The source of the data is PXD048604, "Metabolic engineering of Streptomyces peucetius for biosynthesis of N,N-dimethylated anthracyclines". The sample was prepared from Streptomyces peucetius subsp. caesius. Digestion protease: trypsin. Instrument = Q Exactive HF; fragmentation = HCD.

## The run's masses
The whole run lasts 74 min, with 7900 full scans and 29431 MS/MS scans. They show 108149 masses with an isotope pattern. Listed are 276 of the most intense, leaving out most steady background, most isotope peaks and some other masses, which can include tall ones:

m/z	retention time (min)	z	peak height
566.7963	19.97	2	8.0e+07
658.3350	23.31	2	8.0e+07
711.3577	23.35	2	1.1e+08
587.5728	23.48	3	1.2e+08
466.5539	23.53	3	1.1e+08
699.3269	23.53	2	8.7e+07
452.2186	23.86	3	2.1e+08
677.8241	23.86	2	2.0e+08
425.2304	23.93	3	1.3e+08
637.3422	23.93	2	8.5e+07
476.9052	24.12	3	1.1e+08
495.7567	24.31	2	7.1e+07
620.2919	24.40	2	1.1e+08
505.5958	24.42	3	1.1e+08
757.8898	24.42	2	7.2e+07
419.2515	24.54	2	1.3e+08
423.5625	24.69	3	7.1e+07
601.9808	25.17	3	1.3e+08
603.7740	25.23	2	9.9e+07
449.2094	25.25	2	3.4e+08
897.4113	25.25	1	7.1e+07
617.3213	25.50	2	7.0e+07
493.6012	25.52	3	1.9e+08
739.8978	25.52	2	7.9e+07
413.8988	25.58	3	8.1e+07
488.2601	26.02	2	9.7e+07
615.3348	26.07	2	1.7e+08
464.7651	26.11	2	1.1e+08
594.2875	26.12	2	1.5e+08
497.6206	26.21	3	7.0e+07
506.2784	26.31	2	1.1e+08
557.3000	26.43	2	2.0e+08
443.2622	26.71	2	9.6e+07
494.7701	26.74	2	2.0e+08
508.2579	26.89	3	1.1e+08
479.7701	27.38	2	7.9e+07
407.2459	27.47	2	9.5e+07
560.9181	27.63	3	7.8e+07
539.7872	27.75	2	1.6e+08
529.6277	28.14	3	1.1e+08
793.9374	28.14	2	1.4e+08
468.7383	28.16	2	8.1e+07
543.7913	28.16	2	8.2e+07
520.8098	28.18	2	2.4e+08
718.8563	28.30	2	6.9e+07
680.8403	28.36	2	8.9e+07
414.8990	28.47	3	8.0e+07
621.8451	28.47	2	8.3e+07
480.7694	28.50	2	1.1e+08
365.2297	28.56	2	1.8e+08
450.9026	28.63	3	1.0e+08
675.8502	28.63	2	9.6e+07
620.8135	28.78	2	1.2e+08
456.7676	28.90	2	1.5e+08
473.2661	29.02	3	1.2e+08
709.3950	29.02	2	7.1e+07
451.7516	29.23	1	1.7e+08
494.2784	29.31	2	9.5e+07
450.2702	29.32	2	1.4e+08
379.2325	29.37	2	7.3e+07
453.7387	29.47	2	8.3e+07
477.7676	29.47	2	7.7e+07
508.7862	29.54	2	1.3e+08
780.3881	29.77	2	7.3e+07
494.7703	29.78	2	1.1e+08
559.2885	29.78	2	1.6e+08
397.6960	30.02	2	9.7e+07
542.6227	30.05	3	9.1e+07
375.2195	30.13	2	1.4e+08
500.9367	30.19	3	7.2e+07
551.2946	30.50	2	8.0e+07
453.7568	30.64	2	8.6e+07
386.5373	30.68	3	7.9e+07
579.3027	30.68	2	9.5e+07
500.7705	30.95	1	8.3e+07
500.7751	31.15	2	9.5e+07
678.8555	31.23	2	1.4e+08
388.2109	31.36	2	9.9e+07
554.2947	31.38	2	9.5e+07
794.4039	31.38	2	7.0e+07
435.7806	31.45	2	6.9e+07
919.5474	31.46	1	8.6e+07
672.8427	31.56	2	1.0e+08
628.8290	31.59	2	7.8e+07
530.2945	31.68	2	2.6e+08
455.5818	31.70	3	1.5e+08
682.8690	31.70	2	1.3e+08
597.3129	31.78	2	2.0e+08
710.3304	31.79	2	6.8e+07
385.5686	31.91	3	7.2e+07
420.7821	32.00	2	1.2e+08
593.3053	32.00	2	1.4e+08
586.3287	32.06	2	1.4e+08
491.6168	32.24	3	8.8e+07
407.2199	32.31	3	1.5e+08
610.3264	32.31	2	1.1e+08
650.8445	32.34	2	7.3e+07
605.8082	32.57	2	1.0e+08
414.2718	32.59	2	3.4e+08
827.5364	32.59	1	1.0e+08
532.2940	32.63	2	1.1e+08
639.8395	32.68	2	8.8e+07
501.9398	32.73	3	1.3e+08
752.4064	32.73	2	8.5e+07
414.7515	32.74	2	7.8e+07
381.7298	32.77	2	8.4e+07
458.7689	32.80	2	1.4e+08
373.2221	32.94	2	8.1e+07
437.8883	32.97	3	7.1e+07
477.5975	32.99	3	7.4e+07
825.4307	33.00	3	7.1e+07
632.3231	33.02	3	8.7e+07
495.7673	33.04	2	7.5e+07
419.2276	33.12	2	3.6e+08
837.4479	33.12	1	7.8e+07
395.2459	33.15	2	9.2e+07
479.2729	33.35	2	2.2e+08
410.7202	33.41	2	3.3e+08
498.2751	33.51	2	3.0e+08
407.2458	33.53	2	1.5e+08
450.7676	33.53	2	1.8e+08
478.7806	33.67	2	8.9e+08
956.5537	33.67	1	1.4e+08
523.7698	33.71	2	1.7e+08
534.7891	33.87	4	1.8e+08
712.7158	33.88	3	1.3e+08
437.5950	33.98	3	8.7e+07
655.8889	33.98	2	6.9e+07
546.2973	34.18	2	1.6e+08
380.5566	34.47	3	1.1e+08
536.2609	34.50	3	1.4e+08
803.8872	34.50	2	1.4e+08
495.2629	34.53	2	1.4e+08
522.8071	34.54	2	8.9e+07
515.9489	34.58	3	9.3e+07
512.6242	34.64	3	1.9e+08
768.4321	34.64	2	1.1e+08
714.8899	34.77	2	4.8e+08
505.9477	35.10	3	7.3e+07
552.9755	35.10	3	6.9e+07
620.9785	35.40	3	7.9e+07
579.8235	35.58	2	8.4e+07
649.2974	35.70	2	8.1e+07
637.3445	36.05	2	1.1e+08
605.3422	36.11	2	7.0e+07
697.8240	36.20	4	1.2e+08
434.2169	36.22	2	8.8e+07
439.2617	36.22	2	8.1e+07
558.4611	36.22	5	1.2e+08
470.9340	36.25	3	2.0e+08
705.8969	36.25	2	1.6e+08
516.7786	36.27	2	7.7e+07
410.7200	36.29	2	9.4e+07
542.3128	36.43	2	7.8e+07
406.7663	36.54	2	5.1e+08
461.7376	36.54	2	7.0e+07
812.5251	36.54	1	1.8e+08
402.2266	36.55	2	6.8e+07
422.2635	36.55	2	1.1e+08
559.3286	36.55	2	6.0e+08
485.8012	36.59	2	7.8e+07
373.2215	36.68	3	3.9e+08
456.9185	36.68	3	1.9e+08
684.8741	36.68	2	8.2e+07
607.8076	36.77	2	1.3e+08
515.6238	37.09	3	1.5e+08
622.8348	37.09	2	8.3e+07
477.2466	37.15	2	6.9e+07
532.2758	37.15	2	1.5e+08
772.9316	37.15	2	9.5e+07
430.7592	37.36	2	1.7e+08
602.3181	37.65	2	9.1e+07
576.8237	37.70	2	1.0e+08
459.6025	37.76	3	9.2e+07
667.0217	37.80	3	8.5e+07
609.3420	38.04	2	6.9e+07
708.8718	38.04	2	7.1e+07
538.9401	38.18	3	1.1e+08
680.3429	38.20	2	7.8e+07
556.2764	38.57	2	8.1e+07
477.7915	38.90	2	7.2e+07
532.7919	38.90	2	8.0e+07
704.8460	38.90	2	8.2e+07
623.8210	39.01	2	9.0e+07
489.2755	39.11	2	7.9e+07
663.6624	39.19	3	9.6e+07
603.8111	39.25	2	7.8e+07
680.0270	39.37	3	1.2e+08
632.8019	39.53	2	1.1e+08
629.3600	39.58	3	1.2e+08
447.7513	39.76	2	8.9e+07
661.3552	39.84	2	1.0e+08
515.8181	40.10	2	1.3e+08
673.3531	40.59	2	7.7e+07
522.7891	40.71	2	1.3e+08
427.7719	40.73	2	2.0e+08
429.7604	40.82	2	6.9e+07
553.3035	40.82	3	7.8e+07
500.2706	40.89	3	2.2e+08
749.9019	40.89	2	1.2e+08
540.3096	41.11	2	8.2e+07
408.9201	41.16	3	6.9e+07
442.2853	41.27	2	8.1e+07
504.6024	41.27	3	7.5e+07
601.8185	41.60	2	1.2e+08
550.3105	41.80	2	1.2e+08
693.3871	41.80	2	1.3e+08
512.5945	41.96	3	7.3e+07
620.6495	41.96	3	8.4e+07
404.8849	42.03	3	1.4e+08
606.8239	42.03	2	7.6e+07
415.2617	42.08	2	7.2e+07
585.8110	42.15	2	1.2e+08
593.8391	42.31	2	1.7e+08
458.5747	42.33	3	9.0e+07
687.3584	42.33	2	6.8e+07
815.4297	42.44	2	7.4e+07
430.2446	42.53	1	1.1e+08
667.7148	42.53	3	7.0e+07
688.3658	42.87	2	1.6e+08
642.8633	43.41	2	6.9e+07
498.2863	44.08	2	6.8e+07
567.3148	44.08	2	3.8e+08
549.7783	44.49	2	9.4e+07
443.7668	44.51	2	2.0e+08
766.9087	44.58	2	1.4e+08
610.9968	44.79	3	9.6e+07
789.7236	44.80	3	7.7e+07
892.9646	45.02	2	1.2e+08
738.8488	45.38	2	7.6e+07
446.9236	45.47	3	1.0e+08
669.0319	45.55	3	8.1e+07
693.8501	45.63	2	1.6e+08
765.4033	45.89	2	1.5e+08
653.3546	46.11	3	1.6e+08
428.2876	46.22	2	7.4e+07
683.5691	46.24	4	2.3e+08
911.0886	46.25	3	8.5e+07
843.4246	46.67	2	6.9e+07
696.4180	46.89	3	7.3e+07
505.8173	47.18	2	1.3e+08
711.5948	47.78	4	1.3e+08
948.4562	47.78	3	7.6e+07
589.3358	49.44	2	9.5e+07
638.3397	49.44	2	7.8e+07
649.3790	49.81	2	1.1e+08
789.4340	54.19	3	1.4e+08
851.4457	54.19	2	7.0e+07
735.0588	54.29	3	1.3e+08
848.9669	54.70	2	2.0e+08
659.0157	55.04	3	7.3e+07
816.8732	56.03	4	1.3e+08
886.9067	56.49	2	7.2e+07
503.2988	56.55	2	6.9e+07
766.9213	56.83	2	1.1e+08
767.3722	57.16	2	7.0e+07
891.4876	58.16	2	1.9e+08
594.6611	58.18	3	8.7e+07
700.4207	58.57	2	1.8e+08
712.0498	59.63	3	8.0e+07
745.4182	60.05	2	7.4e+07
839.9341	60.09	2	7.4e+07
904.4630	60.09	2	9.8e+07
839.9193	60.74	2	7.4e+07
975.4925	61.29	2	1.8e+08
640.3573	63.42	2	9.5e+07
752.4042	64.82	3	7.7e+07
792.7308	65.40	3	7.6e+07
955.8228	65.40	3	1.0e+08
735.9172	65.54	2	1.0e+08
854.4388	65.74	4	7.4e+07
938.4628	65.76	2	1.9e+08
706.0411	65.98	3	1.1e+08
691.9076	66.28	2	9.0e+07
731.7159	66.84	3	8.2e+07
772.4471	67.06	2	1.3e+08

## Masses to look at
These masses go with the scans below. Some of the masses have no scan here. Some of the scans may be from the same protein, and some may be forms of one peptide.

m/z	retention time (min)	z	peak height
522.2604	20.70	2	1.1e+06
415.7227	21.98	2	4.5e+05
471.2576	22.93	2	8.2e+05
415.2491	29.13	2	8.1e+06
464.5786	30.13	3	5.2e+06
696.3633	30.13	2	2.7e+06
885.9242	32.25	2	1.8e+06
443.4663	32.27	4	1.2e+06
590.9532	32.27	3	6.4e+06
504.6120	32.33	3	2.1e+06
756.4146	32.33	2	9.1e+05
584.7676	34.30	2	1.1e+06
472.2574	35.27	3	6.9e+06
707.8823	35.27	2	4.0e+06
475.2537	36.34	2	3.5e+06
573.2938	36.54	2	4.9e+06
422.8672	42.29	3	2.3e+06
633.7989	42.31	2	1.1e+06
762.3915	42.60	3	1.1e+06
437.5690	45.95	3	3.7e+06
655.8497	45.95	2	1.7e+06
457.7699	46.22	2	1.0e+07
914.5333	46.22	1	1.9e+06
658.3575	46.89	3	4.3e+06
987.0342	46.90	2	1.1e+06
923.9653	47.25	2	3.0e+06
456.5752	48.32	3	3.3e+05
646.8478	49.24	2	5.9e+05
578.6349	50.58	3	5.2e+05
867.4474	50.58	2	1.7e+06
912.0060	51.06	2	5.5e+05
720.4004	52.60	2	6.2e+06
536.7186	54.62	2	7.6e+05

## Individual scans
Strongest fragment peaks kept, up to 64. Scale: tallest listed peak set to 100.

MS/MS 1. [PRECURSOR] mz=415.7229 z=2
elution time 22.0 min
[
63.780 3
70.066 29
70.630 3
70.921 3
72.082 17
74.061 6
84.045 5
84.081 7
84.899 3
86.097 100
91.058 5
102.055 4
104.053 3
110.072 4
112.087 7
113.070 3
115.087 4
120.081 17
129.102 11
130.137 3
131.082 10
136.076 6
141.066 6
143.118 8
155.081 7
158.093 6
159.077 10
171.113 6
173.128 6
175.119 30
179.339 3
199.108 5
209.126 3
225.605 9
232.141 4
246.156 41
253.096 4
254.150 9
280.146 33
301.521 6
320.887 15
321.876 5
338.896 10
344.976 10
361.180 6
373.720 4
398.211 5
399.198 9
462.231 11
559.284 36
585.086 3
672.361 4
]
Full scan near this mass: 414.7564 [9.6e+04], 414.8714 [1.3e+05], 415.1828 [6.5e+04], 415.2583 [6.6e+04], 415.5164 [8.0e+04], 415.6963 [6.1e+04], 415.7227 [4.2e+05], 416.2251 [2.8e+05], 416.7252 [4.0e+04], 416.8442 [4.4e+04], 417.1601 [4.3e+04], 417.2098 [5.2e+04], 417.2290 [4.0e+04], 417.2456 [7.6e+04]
Peak labels:
- y1 +R, 175.119
- y2 +A, 246.156
- y3 +D, 361.180
- y4 +T, 462.231
- y5 +P, 559.284
- y5 2+, 280.146
- b2 +AS, 159.077
- y1-NH3, 158.093
- b2-H2O, 141.066
- b3-H2O, 254.150
- a2, 131.082
- int(PT-CO), 171.113
- int(PT), 199.108
- imm(P), 70.066
- imm(T), 74.061
- imm(L/I), 86.097
- imm(R-NH3), 112.087
Assignment: ASLPTDAR
Confidence: secure

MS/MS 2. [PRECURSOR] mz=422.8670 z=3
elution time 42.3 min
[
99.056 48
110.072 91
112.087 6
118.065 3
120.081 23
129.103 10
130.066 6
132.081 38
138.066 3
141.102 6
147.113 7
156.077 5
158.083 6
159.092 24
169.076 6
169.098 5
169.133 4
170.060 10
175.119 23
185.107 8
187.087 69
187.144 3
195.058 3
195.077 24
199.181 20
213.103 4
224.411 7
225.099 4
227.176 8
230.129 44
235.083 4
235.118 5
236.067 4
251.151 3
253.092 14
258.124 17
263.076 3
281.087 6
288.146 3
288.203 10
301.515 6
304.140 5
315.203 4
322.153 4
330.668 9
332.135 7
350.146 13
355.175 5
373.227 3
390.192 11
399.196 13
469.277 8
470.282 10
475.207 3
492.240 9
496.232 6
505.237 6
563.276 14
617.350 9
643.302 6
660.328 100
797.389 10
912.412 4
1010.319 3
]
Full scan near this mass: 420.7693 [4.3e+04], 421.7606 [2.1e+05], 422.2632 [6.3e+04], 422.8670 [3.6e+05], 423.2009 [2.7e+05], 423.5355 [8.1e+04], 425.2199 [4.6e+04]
Peak labels:
- y1 +R, 175.119
- y3 +WM, 492.240
- y4 +A, 563.276
- y5 +P, 660.328
- y5 2+, 330.668
- y6 +H, 797.389
- y6 2+, 399.196
- y7 +D, 912.412
- y8 2+ +P, 505.237
- b2 +AW, 258.124
- b3 +P, 355.175
- y2-H2O, 288.146
- y3-NH3, 475.207
- y5-NH3, 643.302
- y5-NH3 2+, 322.153
- y8-H2O 2+, 496.232
- a2, 230.129
- int(PA-CO), 141.102
- int(PA), 169.098
- int(DH-CO), 225.099
- int(HP), 235.118
- int(DH), 253.092
- int(PDH), 350.146
- imm(H), 110.072
- imm(R-NH3), 112.087
- imm(W), 159.092
Assignment: AWPDHPAWMR
Confidence: secure
From: DJ-1/PfpI family protein (OGH68_13620, A0ABY6I603)

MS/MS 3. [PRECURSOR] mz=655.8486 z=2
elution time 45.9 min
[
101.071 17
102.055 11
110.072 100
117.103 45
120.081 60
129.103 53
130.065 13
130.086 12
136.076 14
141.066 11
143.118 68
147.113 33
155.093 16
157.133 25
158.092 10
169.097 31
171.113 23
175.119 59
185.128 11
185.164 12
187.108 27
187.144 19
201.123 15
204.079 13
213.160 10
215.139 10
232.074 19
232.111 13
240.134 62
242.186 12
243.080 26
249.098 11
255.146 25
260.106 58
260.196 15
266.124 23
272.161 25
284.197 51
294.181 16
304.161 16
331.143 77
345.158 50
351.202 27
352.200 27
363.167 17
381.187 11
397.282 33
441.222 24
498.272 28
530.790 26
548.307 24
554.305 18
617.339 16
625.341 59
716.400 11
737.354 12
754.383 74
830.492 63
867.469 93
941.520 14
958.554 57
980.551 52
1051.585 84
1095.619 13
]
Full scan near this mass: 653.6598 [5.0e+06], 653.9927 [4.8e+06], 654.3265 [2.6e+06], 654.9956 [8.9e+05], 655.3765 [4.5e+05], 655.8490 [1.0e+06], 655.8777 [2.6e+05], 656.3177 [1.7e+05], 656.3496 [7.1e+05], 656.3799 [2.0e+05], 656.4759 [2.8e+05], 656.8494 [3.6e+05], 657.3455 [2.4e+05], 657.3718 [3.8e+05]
Peak labels:
- y1 +R, 175.119
- y2 +E, 304.161
- y3 +H, 441.222
- y4 +L, 554.305
- y5 +A, 625.341
- y6 +E, 754.383
- y7 +L, 867.469
- y8 +L, 980.551
- y9 +A, 1051.585
- b2 +VC[Carbamidomethyl], 260.106
- b3 +A, 331.143
- y1-NH3, 158.092
- y6-NH3, 737.354
- a2, 232.111
- int(C[Carbamidomethyl]AL), 345.158
- imm(E), 102.055
- imm(H), 110.072
Assignment: VC[Carbamidomethyl]ALLEALHER
Confidence: secure

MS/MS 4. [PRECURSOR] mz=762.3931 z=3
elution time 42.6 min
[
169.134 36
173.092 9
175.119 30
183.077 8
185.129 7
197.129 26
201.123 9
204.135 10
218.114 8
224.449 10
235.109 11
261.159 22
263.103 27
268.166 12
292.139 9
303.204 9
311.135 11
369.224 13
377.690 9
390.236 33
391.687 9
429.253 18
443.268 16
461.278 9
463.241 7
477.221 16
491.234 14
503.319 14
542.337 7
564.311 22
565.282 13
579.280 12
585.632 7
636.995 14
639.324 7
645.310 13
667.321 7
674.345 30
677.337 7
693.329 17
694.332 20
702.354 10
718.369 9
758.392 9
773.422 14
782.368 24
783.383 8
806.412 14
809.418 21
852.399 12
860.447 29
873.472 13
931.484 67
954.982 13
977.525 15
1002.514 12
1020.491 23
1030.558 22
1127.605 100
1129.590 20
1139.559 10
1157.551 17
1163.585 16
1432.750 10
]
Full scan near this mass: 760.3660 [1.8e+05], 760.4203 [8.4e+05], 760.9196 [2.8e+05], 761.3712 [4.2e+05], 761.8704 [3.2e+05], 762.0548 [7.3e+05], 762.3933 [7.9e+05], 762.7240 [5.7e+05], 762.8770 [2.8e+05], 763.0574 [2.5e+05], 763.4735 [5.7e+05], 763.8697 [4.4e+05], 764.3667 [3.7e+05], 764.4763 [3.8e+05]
Peak labels:
- y1 +R, 175.119
- y6, 674.345
- y7 +V, 773.422
- y8 +S, 860.447
- y9 +A, 931.484
- y10 +V, 1030.558
- y11 +P, 1127.605
- y11 2+, 564.311
- y14 +PAH, 1432.750
- y17 2+ +GGA, 809.418
- y20 2+ +PGH, 954.982
- y20 3+, 636.995
- b2 +FD, 263.103
- b6, 667.321
- b9 +GGA, 852.399
- b11 +PA, 1020.491
- b12 +H, 1157.551
- b12 2+, 579.280
- b14 2+ +PV, 677.337
- y21-H2O 2+, 1002.514
- a2, 235.109
- a6, 639.324
- int(PV-CO), 169.134
- int(LA), 185.129
- int(PV), 197.129
- int(LPG), 268.166
- int(PGH), 292.139
- int(PGHGGA), 477.221
Assignment: FDLPGHGGAPAHPVASVGELAER as its M+1 isotope
Confidence: secure

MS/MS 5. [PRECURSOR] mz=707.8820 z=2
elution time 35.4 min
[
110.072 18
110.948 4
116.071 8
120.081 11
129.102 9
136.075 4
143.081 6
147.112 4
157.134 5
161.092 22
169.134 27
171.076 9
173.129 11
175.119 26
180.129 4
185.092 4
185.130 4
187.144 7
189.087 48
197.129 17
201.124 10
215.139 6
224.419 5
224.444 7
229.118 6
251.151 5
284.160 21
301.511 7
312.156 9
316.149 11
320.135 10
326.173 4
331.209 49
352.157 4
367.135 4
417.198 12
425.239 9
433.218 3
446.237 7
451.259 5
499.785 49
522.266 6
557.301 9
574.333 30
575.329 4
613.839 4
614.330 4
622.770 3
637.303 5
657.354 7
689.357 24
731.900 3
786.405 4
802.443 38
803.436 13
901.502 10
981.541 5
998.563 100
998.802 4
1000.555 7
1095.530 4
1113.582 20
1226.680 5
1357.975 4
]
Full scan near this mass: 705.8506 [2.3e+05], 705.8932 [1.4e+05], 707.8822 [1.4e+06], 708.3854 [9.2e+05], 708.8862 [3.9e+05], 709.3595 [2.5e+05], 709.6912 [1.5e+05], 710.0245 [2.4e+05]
Peak labels:
- y1 +R, 175.119
- y3 +GV, 331.209
- y4 +D, 446.237
- y5 +K, 574.333
- y6 +D, 689.357
- y7 +L, 802.443
- y8 +V, 901.502
- y8 2+, 451.259
- y9 +P, 998.563
- y9 2+, 499.785
- y10 +D, 1113.582
- y10 2+, 557.301
- y11 +L, 1226.680
- y11 2+, 613.839
- y12 2+ +S, 657.354
- b2 +TS, 189.087
- b4 +LD, 417.198
- y9-NH3, 981.541
- b2-H2O, 171.076
- b3-H2O, 284.160
- a2, 161.092
- int(PV-CO), 169.134
- int(SL-CO), 173.129
- int(PV), 197.129
- int(SL), 201.124
- int(LD), 229.118
- int(DPV), 312.156
- int(SLD), 316.149
- int(LDP), 326.173
- int(LDPV), 425.239
Assignment: TSLDPVLDKDGVR
Confidence: secure
From: Enoyl-CoA hydratase/isomerase family protein (OGH68_08010, A0ABY6I363)

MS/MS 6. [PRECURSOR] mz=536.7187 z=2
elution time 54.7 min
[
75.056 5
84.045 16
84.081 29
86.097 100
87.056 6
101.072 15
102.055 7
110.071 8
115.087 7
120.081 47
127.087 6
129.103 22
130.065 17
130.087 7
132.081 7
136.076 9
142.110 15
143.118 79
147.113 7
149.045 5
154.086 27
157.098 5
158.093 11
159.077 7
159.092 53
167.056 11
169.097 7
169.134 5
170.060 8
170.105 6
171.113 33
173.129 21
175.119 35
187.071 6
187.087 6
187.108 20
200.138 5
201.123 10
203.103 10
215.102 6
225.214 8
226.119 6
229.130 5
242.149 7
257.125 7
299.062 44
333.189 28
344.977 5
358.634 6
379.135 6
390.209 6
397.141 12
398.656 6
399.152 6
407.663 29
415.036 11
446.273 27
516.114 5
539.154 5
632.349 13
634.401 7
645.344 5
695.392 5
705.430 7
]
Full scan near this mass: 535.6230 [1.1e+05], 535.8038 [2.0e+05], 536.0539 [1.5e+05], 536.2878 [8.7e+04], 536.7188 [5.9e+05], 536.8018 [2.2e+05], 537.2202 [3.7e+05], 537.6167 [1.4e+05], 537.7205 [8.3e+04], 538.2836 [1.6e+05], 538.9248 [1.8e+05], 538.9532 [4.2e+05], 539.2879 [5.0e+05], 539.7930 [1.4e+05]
Peak labels: nothing assigned
Assignment: none found

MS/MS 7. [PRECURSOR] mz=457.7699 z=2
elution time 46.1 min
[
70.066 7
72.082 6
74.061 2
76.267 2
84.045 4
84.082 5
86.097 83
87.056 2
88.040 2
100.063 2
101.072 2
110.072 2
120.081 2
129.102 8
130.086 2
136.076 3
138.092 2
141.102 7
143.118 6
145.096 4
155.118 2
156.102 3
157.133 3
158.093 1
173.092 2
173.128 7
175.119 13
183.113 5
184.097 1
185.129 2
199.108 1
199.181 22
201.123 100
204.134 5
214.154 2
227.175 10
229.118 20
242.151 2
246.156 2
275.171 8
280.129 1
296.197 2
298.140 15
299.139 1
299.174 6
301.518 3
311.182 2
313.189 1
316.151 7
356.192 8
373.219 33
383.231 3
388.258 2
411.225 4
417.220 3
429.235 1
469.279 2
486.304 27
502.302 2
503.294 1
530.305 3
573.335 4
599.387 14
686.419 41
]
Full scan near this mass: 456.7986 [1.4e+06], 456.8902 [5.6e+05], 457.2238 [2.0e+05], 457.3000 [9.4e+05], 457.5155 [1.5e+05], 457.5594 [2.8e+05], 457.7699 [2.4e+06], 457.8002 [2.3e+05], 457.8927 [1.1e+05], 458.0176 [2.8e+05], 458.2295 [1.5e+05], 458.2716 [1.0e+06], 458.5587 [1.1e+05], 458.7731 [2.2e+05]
Peak labels:
- y1 +R, 175.119
- y3 +PT, 373.219
- y4 +L, 486.304
- y5 +L, 599.387
- y6 +S, 686.419
- b2 +DL, 229.118
- b3 +S, 316.151
- b4 +L, 429.235
- y1-NH3, 158.093
- y3-NH3, 356.192
- y4-NH3, 469.279
- b3-H2O, 298.140
- b4-H2O, 411.225
- a1, 88.040
- a2, 201.123
- int(PT), 199.108
- int(LL-CO), 199.181
- int(LL), 227.175
- imm(P), 70.066
- imm(T), 74.061
- imm(L/I), 86.097
Assignment: DLSLLPTR
Confidence: secure

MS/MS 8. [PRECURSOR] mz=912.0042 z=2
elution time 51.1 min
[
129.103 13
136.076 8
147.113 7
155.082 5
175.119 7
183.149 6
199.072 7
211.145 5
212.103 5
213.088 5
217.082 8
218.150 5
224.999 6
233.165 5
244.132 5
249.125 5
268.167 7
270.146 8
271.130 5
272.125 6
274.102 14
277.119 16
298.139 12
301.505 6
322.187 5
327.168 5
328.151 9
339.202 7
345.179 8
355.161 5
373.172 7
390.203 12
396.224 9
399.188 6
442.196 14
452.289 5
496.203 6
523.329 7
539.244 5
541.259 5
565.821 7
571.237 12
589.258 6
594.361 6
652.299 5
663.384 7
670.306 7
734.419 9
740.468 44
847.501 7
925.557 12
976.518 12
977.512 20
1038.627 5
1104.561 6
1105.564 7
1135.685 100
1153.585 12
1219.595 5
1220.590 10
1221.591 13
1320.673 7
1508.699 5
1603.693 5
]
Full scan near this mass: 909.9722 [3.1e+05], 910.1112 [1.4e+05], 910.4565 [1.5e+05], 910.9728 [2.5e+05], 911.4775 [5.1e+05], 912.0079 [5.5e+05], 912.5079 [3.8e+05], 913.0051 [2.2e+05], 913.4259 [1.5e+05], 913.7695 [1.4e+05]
Peak labels:
- y1 +K, 147.113
- y2 +A, 218.150
- y8, 740.468
- y10 +GQ, 925.557
- y11 +L, 1038.627
- y12 +P, 1135.685
- b2 +ES, 217.082
- y1-H2O, 129.103
- b2-H2O, 199.072
- b3-H2O, 298.139
- b4-H2O, 399.188
- b6-H2O, 571.237
- b7-H2O, 670.306
- b13-H2O, 1219.595
- b13-NH3, 1220.590
- int(PLG), 268.167
- int(DGV), 272.125
- int(TDG), 274.102
- int(PGLA), 339.202
- int(VTDG), 373.172
- int(PLGQ), 396.224
- int(PGLAL), 452.289
- b13-NH3 M+1, 1221.591
Assignment: ESVTDGVPLGQPGLALAAK
Confidence: probable
From: Nucleoside triphosphate pyrophosphohydrolase (OGH68_14275, A0ABY6I6B1)

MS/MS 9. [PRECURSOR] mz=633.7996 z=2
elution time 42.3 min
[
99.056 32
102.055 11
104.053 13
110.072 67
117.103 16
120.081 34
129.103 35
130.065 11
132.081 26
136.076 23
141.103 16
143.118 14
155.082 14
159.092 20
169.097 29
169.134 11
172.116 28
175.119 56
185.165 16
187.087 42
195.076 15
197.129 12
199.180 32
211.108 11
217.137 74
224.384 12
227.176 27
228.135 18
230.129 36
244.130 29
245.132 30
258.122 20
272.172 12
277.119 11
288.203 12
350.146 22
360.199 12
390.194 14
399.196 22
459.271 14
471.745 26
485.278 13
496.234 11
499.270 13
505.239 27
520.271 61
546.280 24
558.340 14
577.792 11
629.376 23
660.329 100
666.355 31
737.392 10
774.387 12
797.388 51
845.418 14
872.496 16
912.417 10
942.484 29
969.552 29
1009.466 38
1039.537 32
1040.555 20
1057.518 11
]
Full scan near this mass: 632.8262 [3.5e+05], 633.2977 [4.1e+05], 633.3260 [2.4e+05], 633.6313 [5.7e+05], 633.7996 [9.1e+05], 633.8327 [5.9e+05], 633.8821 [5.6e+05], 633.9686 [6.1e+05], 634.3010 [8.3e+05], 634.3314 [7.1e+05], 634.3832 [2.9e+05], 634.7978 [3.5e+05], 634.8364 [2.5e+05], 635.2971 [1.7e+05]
Same neutral mass as scan 2, at another charge and at about the same time. The peaks in common include that scan's b2, y1, y5, y6, y6 2+, y7 and y8 2+.
Peak labels:
- y1 +R, 175.119
- y5, 660.329
- y6 +H, 797.388
- y6 2+, 399.196
- y7 +D, 912.417
- y8 +P, 1009.466
- y8 2+, 505.239
- b2 +AW, 258.122
- y8-H2O 2+, 496.234
- a2, 230.129
- int(PDH), 350.146
- imm(M), 104.053
- imm(H), 110.072
- imm(W), 159.092
Assignment: AWPDHPAWMR
Confidence: secure
From: DJ-1/PfpI family protein (OGH68_13620, A0ABY6I603)

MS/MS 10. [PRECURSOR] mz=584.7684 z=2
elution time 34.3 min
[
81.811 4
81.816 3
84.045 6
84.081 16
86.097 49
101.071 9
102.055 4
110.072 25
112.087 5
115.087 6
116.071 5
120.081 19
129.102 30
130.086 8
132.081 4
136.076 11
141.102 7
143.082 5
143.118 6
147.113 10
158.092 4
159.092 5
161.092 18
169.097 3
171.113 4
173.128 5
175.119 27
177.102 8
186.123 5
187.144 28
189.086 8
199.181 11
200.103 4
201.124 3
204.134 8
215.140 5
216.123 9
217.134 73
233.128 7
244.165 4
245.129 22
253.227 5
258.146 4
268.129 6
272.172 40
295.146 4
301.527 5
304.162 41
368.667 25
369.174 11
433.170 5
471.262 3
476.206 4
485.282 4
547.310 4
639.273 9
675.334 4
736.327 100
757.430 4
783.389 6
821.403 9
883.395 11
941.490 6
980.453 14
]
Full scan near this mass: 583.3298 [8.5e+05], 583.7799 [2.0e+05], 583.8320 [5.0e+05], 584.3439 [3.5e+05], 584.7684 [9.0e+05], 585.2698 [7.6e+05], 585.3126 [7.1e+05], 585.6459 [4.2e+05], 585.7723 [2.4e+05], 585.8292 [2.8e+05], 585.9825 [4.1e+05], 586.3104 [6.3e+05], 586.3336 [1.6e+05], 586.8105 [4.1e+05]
Peak labels:
- y1 +R, 175.119
- y2 +E, 304.162
- y4 +GD, 476.206
- y5 +Y, 639.273
- y6 +P, 736.327
- y6 2+, 368.667
- y7 +F, 883.395
- y8 +P, 980.453
- b2 +TS, 189.086
- y1-NH3, 158.092
- b3-H2O, 268.129
- a2, 161.092
- a3, 258.146
- int(PYGD), 433.170
- imm(E-H2O), 84.045
- imm(E), 102.055
- imm(R-NH3), 112.087
- imm(F), 120.081
- imm(Y), 136.076
Assignment: TSPFPYGDER
Confidence: secure

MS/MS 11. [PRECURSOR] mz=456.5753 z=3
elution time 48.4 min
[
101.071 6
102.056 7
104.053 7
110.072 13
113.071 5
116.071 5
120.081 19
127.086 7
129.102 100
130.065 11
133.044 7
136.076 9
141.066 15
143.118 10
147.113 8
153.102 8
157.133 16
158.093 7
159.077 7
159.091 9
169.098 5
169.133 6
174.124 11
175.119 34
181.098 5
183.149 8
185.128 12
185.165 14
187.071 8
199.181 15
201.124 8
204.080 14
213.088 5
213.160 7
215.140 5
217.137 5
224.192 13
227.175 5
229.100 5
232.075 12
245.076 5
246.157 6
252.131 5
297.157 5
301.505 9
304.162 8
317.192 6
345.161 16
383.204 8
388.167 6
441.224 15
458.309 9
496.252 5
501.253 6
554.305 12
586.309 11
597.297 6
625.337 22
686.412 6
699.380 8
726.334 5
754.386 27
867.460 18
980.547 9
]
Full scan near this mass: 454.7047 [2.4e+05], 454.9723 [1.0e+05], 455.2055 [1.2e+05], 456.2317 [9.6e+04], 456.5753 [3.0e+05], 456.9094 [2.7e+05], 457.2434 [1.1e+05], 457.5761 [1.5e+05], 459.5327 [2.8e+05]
Relative to scan 3, the neutral mass is about 57.02 Da heavier. Recurring here: scan 3's y1, y2, y3, y4, y5, y6, y7 and y8. Moved by the same mass: scan 3's b3 to 388.167.
Peak labels:
- y1 +R, 175.119
- y2 +E, 304.162
- y3 +H, 441.224
- y4 +L, 554.305
- y5 +A, 625.337
- y6 +E, 754.386
- y7 +L, 867.460
- y8 +L, 980.547
- b3 +[Carbamidomethyl]-VC[Carbamidomethyl]A, 388.167
- b4 +L, 501.253
- b10 2+, 597.297
- y1-NH3, 158.093
- a1, 129.102
- int(AL-CO), 157.133
- int(AL), 185.128
- int(LL-CO), 199.181
- int(C[Carbamidomethyl]A-CO), 204.080
- int(LL), 227.175
- int(C[Carbamidomethyl]A), 232.075
- int(C[Carbamidomethyl]AL), 345.161
- imm(E), 102.056
- imm(H), 110.072
- imm(C(cam)), 133.044
Assignment: [Carbamidomethyl]-VC[Carbamidomethyl]ALLEALHER
Confidence: favoured

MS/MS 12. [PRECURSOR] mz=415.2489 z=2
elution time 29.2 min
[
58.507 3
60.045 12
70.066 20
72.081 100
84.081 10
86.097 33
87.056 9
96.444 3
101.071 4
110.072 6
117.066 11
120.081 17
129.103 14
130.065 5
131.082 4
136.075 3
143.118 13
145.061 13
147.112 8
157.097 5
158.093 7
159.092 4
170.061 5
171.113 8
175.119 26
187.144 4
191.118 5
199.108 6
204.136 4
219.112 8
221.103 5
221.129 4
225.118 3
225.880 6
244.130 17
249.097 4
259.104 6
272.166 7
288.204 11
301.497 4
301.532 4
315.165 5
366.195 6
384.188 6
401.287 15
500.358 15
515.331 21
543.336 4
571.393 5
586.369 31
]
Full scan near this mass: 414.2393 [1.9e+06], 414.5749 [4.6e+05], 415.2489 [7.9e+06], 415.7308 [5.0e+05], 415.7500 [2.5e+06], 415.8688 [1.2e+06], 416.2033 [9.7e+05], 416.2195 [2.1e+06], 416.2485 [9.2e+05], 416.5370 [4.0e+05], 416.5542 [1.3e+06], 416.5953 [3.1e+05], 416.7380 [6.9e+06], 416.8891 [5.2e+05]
Peak labels:
- y1 +R, 175.119
- y2 +L, 288.204
- y3 +L, 401.287
- y4 +V, 500.358
- y5 +A, 571.393
- b2 +SG, 145.061
- b3 +N, 259.104
- y1-NH3, 158.093
- a1, 60.045
- a2, 117.066
- int(AV-CO), 143.118
- int(AV), 171.113
- imm(V), 72.081
- imm(L/I), 86.097
- imm(N), 87.056
Assignment: SGNAVLLR
Confidence: favoured
Other contenders: SGVAVQLR [outside chance]
More than one peptide fits the precursor and some of the fragments.
From: Gamma-glutamyl phosphate reductase (proA, A0ABY6I536), if the peptide is right

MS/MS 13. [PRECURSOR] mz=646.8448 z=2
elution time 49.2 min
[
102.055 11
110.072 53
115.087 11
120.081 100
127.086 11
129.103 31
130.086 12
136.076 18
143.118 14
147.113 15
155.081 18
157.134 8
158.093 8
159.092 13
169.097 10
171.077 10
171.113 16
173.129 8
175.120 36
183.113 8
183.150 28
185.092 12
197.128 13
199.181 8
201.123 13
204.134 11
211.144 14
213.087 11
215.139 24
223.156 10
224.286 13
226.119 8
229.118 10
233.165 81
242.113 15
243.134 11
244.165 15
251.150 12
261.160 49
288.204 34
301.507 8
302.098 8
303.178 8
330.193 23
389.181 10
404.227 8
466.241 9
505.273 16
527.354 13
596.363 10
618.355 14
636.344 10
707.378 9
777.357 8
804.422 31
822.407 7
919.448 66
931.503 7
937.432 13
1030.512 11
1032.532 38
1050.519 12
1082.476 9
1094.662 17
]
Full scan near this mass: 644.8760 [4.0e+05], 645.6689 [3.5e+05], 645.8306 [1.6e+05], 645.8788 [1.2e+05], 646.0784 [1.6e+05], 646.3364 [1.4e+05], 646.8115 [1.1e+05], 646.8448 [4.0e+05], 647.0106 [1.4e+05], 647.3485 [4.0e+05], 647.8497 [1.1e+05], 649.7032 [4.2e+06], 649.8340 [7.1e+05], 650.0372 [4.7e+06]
Peak labels:
- y1 +R, 175.120
- y3 +AG, 303.178
- y4 +T, 404.227
- y5 +T, 505.273
- y6 +L, 618.355
- y8 +GE, 804.422
- y9 +D, 919.448
- y10 +L, 1032.532
- b2 +FL, 261.160
- y1-NH3, 158.093
- a2, 233.165
- int(DGE), 302.098
- imm(E), 102.055
- imm(F), 120.081
Assignment: FLLDGELTTAGR
Confidence: secure

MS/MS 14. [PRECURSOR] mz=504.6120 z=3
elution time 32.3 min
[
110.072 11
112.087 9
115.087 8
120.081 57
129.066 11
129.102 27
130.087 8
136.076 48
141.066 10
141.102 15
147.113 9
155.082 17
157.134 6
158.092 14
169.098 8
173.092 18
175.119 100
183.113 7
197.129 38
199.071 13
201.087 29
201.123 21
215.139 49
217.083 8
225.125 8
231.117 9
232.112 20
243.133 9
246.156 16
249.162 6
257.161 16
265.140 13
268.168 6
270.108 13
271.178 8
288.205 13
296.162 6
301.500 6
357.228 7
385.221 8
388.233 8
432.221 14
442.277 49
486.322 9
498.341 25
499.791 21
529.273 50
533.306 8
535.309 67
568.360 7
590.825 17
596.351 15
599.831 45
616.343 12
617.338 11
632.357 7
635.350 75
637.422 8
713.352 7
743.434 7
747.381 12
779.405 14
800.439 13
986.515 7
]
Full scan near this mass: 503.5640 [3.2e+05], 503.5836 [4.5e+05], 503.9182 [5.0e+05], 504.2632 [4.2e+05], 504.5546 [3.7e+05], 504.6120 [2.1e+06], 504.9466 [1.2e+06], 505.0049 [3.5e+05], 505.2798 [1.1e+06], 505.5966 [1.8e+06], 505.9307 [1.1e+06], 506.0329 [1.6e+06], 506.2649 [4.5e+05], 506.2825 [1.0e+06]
Peak labels:
- y1 +R, 175.119
- y2 +L, 288.205
- y4 +PL, 498.341
- y7 2+ +TQR, 442.277
- y8 2+ +D, 499.791
- y9 2+ +A, 535.309
- y10 2+ +E, 599.831
- y11 2+ +A, 635.350
- b2 +EL, 243.133
- y1-NH3, 158.092
- y2-NH3, 271.178
- y10-H2O 2+, 590.825
- b2-H2O, 225.125
- b3-H2O, 296.162
- a2, 215.139
- int(AE-CO), 173.092
- int(DT-H2O), 199.071
- int(AE), 201.087
- int(DT), 217.083
- imm(R-NH3), 112.087
Assignment: ELAEADTQRPLLR
Confidence: secure

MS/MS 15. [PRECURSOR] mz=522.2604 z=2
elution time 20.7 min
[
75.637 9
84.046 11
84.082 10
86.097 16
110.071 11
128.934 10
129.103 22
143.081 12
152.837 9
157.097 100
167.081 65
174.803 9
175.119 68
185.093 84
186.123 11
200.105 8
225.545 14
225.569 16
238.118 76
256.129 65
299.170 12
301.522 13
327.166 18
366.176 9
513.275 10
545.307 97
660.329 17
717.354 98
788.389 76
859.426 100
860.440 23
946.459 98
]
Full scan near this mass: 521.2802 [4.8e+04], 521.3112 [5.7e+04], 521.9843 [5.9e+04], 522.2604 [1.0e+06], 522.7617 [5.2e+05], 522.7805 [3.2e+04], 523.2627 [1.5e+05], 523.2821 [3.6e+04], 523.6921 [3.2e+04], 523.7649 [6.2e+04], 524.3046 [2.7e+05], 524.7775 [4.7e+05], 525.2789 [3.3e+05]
Peak labels:
- y1 +R, 175.119
- y5, 545.307
- y6 +D, 660.329
- y7 +G, 717.354
- y8 +A, 788.389
- y9 +A, 859.426
- y10 +S, 946.459
- b2 +PS, 185.093
- b3 +A, 256.129
- b4 +A, 327.166
- b2-H2O, 167.081
- b3-H2O, 238.118
- b5-H2O, 366.176
- a2, 157.097
- a4, 299.170
- int(AA), 143.081
- int(AAG), 200.105
- imm(E-H2O), 84.046
- imm(L/I), 86.097
Assignment: PSAAGDGALER
Confidence: secure

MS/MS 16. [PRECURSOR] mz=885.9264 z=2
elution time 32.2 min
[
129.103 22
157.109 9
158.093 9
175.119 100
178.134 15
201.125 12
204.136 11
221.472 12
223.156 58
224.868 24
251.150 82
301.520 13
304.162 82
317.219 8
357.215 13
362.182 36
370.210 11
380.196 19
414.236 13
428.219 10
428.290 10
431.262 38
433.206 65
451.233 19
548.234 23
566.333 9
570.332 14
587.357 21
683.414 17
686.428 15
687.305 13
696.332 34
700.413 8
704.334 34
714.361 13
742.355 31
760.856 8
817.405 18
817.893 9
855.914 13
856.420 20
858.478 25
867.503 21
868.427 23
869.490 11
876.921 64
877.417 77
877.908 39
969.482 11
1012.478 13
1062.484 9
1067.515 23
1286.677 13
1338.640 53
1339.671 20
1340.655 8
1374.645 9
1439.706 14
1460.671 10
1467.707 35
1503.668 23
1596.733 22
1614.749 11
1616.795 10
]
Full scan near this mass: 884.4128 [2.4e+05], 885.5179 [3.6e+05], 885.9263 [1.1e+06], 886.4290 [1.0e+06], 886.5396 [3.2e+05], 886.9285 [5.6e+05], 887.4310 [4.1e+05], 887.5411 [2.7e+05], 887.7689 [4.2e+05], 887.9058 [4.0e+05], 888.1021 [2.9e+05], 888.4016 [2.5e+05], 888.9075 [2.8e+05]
Peak labels:
- y1 +R, 175.119
- y2 +E, 304.162
- y3 +E, 433.206
- y4 +D, 548.234
- y5 +R, 704.334
- y12 2+, 696.332
- y13 2+ +E, 760.856
- y14 2+ +L, 817.405
- b2 +HL, 251.150
- b3 +E, 380.196
- b4 +A, 451.233
- b7 +SGF, 742.355
- b10 +PID, 1067.515
- b12 +RD, 1338.640
- b13 +E, 1467.707
- b14 +E, 1596.733
- y1-H2O, 157.109
- y1-NH3, 158.093
- y5-NH3, 687.305
- y8-NH3, 1012.478
- y12-NH3, 1374.645
- y13-NH3, 1503.668
- b3-H2O, 362.182
- a2, 223.156
- a7, 714.361
- prec-H2O 2+, 876.921
- prec-NH3 2+, 877.417
Assignment: HLEASGFPIDRDEER
Confidence: secure

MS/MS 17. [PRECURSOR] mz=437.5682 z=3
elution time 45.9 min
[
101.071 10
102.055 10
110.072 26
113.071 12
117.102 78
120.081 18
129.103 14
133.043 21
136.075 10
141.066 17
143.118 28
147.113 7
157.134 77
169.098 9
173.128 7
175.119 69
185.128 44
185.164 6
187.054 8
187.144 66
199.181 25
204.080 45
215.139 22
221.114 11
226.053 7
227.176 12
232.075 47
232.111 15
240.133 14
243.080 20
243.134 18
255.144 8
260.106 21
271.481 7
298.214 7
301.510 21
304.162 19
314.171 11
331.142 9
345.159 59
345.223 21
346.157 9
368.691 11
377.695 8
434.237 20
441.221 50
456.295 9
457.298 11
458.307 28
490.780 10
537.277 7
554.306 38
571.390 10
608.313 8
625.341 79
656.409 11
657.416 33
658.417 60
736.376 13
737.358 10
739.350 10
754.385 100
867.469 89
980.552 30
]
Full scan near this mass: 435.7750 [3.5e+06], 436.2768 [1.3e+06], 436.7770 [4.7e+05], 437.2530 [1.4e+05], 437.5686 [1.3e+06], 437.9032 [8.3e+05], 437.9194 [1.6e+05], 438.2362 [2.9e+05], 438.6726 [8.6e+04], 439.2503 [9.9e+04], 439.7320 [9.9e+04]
Same neutral mass as scan 3, in a different charge state and at about the same time. The peaks in common include scan 3's y1, y2, y3, y4, y5, y6, y7 and y8.
Peak labels:
- y1 +R, 175.119
- y2 +E, 304.162
- y3 +H, 441.221
- y3 2+, 221.114
- y4 +L, 554.306
- y5 +A, 625.341
- y6 +E, 754.385
- y6 2+, 377.695
- y7 +L, 867.469
- y7 2+, 434.237
- y8 +L, 980.552
- y8 2+, 490.780
- b2 +VC[Carbamidomethyl], 260.106
- b3 +A, 331.142
- y4-NH3, 537.277
- y5-NH3, 608.313
- y6-H2O, 736.376
- y6-NH3, 737.358
- y6-H2O 2+, 368.691
- a2, 232.111
- int(ALL), 298.214
- int(LEA), 314.171
- int(C[Carbamidomethyl]AL), 345.159
- imm(E), 102.055
- imm(H), 110.072
- imm(C(cam)), 133.043
Assignment: VC[Carbamidomethyl]ALLEALHER
Confidence: secure

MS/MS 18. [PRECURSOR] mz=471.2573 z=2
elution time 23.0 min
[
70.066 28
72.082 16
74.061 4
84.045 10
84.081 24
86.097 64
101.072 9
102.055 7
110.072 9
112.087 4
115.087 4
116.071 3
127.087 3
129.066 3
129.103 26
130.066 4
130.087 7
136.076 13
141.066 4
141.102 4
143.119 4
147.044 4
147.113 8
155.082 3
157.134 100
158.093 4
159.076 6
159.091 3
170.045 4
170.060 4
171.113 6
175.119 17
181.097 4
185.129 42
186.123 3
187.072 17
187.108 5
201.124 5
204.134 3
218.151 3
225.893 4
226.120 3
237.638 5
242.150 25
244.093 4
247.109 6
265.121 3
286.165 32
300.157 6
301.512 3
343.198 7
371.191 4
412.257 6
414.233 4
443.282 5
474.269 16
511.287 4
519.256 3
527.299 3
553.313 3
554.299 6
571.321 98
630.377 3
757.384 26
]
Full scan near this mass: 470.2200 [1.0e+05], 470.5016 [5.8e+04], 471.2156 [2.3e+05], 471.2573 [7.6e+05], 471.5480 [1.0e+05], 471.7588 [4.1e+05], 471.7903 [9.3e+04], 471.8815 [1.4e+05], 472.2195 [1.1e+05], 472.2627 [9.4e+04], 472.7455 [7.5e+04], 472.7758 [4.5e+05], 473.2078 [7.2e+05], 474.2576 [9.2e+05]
Peak labels:
- y1 +R, 175.119
- y4 +PTT, 474.269
- y4 2+, 237.638
- y5 +P, 571.321
- y5 2+, 286.165
- y7 +GE, 757.384
- b2 +AL, 185.129
- b3 +G, 242.150
- b4 +E, 371.191
- y1-NH3, 158.093
- y5-H2O, 553.313
- y5-NH3, 554.299
- a2, 157.134
- a4, 343.198
- int(LG-CO), 143.119
- int(GE-CO), 159.076
- int(LG), 171.113
- int(GE), 187.072
- int(LGE), 300.157
- imm(P), 70.066
- imm(T), 74.061
- imm(E-H2O), 84.045
- imm(L/I), 86.097
- imm(E), 102.055
- imm(R-NH3), 112.087
Assignment: ALGEPPTTR
Confidence: probable

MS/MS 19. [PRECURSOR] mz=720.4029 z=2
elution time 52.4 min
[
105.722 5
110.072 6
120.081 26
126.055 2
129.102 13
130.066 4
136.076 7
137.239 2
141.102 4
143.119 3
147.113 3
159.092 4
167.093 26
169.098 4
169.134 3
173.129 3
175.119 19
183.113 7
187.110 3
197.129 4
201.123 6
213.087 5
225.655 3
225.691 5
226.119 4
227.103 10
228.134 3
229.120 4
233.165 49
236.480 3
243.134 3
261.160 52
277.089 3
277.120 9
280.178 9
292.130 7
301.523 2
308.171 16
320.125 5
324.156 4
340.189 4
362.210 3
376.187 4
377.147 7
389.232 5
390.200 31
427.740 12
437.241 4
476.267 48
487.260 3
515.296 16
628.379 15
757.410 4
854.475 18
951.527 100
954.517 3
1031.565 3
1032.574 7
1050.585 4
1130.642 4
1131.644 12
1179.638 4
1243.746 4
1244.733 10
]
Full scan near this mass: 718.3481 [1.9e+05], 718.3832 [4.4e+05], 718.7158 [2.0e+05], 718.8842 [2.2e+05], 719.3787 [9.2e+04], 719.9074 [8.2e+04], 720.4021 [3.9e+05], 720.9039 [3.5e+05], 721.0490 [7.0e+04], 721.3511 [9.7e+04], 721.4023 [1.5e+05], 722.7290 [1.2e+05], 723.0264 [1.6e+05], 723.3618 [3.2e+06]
Peak labels:
- y1 +R, 175.119
- y5, 515.296
- y6 +L, 628.379
- y8 +PE, 854.475
- y8 2+, 427.740
- y9 +P, 951.527
- y9 2+, 476.267
- y11 +EV, 1179.638
- b2 +LF, 261.160
- b3 +E, 390.200
- a2, 233.165
- a3, 362.210
- int(PA-CO), 141.102
- int(PA), 169.098
- int(VP-CO), 169.134
- int(VP), 197.129
- int(EV-CO), 201.123
- int(PE), 227.103
- int(EV), 229.120
- int(EL), 243.134
- int(FE), 277.120
- int(PPE), 324.156
- int(PEL), 340.189
- int(FEV), 376.187
- int(PPEL), 437.241
- imm(F), 120.081
Assignment: LFEVPPELPAATR
Confidence: secure

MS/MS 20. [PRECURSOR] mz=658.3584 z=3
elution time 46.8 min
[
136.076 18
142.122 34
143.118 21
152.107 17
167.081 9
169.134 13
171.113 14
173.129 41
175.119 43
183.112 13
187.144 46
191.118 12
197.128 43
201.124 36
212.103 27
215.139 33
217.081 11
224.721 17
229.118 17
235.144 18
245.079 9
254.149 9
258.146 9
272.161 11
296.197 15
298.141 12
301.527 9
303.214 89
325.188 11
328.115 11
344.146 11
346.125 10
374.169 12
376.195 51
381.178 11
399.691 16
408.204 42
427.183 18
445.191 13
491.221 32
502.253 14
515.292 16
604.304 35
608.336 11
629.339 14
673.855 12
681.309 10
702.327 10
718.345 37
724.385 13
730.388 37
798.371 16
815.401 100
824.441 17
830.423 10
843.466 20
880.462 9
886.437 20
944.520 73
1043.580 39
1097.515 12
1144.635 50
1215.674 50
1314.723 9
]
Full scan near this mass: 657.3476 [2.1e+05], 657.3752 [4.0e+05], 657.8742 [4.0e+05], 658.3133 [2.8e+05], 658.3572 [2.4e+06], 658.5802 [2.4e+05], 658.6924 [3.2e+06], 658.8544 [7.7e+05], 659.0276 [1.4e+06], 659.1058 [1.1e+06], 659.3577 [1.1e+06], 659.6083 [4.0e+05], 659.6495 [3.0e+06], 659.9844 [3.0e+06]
Peak labels:
- y1 +R, 175.119
- y2 +K, 303.214
- y4 +PD, 515.292
- y4 2+, 258.146
- y5 +N, 629.339
- y6 +T, 730.388
- y7 +L, 843.466
- y8 +T, 944.520
- y9 +V, 1043.580
- y10 +T, 1144.635
- y11 +A, 1215.674
- y11 2+, 608.336
- y12 +V, 1314.723
- y15 2+ +EDT, 830.423
- b2 +LT, 215.139
- b2-H2O, 197.128
- b3-H2O, 296.197
- a2, 187.144
- int(TVA-H2O), 254.149
- int(TVA), 272.161
- int(EDT-H2O), 328.115
- int(VED), 344.146
- int(EDT), 346.125
- int(TVED), 445.191
Assignment: LTVEDTVATVTLTNPDKR
Confidence: secure
From: Enoyl-CoA hydratase/isomerase family protein (OGH68_08010, A0ABY6I363)

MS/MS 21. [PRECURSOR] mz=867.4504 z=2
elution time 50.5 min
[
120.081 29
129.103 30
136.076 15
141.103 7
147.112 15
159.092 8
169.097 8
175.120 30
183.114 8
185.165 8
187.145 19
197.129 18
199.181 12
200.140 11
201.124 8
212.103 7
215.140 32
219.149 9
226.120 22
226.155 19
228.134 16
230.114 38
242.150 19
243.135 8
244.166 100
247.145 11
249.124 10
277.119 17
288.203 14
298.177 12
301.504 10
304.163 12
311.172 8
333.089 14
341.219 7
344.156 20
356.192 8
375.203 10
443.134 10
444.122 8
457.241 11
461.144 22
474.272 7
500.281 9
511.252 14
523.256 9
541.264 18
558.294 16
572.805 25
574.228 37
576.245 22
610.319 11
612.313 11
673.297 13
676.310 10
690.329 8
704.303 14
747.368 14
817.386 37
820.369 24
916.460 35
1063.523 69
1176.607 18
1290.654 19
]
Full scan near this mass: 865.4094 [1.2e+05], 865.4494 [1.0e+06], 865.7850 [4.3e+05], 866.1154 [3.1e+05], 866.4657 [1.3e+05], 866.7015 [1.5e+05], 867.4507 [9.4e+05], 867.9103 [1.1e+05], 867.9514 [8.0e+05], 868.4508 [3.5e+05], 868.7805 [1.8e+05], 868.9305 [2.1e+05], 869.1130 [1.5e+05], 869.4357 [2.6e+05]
Peak labels:
- y1 +K, 147.112
- y2 +P, 244.166
- y5 +C[Carbamidomethyl]GD, 576.245
- y6 +Q, 704.303
- y7 +L, 817.386
- y8 +V, 916.460
- y9 +F, 1063.523
- y10 +I, 1176.607
- y11 +N, 1290.654
- b2 +LT, 215.140
- b5 +TQN, 558.294
- y1-H2O, 129.103
- y2-H2O, 226.155
- y9-H2O 2+, 523.256
- b2-H2O, 197.129
- b3-H2O, 298.177
- b5-NH3, 541.264
- a2, 187.145
- int(NI-CO), 200.140
- int(TQ-H2O), 212.103
- int(FV-CO), 219.149
- int(NI), 228.134
- int(TQ), 230.114
- int(LQ), 242.150
- int(FV), 247.145
- int(C[Carbamidomethyl]GD), 333.089
- int(VLQ), 341.219
- int(TQN), 344.156
- int(QNI), 356.192
- int(NIF), 375.203
- int(TQNI), 457.241
- int(QC[Carbamidomethyl]GD), 461.144
- int(NIFV), 474.272
- imm(F), 120.081
Assignment: LTTQNIFVLQC[Carbamidomethyl]GDPK
Confidence: secure

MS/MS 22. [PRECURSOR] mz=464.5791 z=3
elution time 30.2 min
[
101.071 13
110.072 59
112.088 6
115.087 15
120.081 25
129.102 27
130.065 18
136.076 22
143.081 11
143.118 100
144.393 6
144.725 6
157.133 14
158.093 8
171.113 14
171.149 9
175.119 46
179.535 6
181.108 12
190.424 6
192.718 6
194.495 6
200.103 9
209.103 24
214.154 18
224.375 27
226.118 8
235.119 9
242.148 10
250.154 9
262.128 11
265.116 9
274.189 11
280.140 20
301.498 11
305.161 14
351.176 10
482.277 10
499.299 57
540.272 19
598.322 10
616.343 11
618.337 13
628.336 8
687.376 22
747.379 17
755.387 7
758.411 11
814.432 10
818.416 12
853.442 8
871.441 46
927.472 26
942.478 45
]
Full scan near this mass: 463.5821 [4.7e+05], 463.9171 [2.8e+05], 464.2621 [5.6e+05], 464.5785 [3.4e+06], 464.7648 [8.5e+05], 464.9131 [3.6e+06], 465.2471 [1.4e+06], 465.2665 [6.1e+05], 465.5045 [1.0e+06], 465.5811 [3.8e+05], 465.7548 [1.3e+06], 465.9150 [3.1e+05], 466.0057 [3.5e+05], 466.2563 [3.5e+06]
Peak labels:
- y1 +R, 175.119
- y2 +V, 274.189
- y4 +PQ, 499.299
- y4 2+, 250.154
- y5 +E, 628.336
- y6 +W, 814.432
- y7 +G, 871.441
- y8 +A, 942.478
- y9 2+ +H, 540.272
- b2 +VA, 171.113
- b3 +A, 242.148
- y1-NH3, 158.093
- y4-NH3, 482.277
- y7-H2O, 853.442
- a2, 143.118
- a3, 214.154
- int(AA-CO), 115.087
- int(AA), 143.081
- int(AH-CO), 181.108
- int(AH), 209.103
- int(PQ), 226.118
- int(AAH), 280.140
- int(AAAH), 351.176
- imm(Q), 101.071
- imm(H), 110.072
- imm(R-NH3), 112.088
Assignment: VAAAHAGWEPQVR
Confidence: secure

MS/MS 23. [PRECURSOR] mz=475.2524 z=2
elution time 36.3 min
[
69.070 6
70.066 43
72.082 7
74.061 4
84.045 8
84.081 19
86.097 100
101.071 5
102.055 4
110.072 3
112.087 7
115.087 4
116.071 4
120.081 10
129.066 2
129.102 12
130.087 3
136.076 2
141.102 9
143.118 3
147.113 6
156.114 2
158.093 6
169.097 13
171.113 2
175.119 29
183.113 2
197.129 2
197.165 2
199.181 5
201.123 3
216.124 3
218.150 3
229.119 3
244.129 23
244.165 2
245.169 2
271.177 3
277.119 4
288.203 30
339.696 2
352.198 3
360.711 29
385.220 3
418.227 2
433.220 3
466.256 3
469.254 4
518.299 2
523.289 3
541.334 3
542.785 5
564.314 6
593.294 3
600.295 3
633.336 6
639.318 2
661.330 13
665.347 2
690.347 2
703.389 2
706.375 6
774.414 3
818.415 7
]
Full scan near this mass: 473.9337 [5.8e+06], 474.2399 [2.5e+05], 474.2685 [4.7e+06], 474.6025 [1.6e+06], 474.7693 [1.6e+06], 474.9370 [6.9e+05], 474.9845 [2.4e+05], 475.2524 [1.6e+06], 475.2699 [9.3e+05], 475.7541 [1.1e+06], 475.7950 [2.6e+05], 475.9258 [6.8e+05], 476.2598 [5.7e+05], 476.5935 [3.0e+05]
Peak labels:
- y3 +PAG, 244.129
- y6 +FEI, 633.336
- b5, 593.294
- b6 +I, 706.375
- y2-H2O, 129.066
- a1, 74.061
- prec-H2O 2+, 466.256
- int(KFEI), 518.299
- imm(P), 70.066
- imm(E-H2O), 84.045
- imm(K-NH3), 84.081
- imm(L/I), 86.097
- imm(E), 102.055
- imm(F), 120.081
Assignment: TSKFEIPAG
Confidence: favoured

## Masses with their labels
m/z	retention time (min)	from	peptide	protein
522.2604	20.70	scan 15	PSAAGDGALER	-
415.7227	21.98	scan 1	ASLPTDAR	-
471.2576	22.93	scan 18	ALGEPPTTR	-
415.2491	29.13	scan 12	SGNAVLLR (uncertain)	proA, if the peptide is right
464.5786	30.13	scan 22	VAAAHAGWEPQVR	-
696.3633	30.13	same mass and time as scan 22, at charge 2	VAAAHAGWEPQVR	-
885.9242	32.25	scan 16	HLEASGFPIDRDEER	-
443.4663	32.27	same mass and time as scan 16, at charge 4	HLEASGFPIDRDEER	-
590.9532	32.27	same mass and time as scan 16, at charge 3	HLEASGFPIDRDEER	-
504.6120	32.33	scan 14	ELAEADTQRPLLR	-
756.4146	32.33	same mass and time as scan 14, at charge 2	ELAEADTQRPLLR	-
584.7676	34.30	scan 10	TSPFPYGDER	-
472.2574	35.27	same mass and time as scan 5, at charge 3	TSLDPVLDKDGVR	Enoyl-CoA hydratase/isomerase family protein (A0ABY6I363)
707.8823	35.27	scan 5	TSLDPVLDKDGVR	Enoyl-CoA hydratase/isomerase family protein (A0ABY6I363)
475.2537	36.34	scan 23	TSKFEIPAG (uncertain)	-
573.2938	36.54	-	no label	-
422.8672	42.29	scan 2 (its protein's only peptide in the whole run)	AWPDHPAWMR	DJ-1/PfpI family protein (A0ABY6I603) (rests on one peptide)
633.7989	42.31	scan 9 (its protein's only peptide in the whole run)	AWPDHPAWMR	DJ-1/PfpI family protein (A0ABY6I603) (rests on one peptide)
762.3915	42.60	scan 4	FDLPGHGGAPAHPVASVGELAER as its M+1 isotope	-
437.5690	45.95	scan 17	VC[Carbamidomethyl]ALLEALHER	-
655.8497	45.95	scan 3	VC[Carbamidomethyl]ALLEALHER	-
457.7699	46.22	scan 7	DLSLLPTR	-
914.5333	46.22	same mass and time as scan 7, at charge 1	DLSLLPTR	-
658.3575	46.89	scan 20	LTVEDTVATVTLTNPDKR	Enoyl-CoA hydratase/isomerase family protein (A0ABY6I363)
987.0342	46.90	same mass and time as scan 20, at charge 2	LTVEDTVATVTLTNPDKR	Enoyl-CoA hydratase/isomerase family protein (A0ABY6I363)
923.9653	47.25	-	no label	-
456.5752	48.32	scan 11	[Carbamidomethyl]-VC[Carbamidomethyl]ALLEALHER (uncertain)	-
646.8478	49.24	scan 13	FLLDGELTTAGR	-
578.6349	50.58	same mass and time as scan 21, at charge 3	LTTQNIFVLQC[Carbamidomethyl]GDPK	-
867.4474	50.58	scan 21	LTTQNIFVLQC[Carbamidomethyl]GDPK	-
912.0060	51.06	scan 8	ESVTDGVPLGQPGLALAAK	Nucleoside triphosphate pyrophosphohydrolase (A0ABY6I6B1)
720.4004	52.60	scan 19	LFEVPPELPAATR	-
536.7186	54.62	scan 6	no label	-

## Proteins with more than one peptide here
- Scans 5 and 20: 2 peptides of Enoyl-CoA hydratase/isomerase family protein (OGH68_08010, A0ABY6I363). These scans cover residues 2-32 of its 263 residues.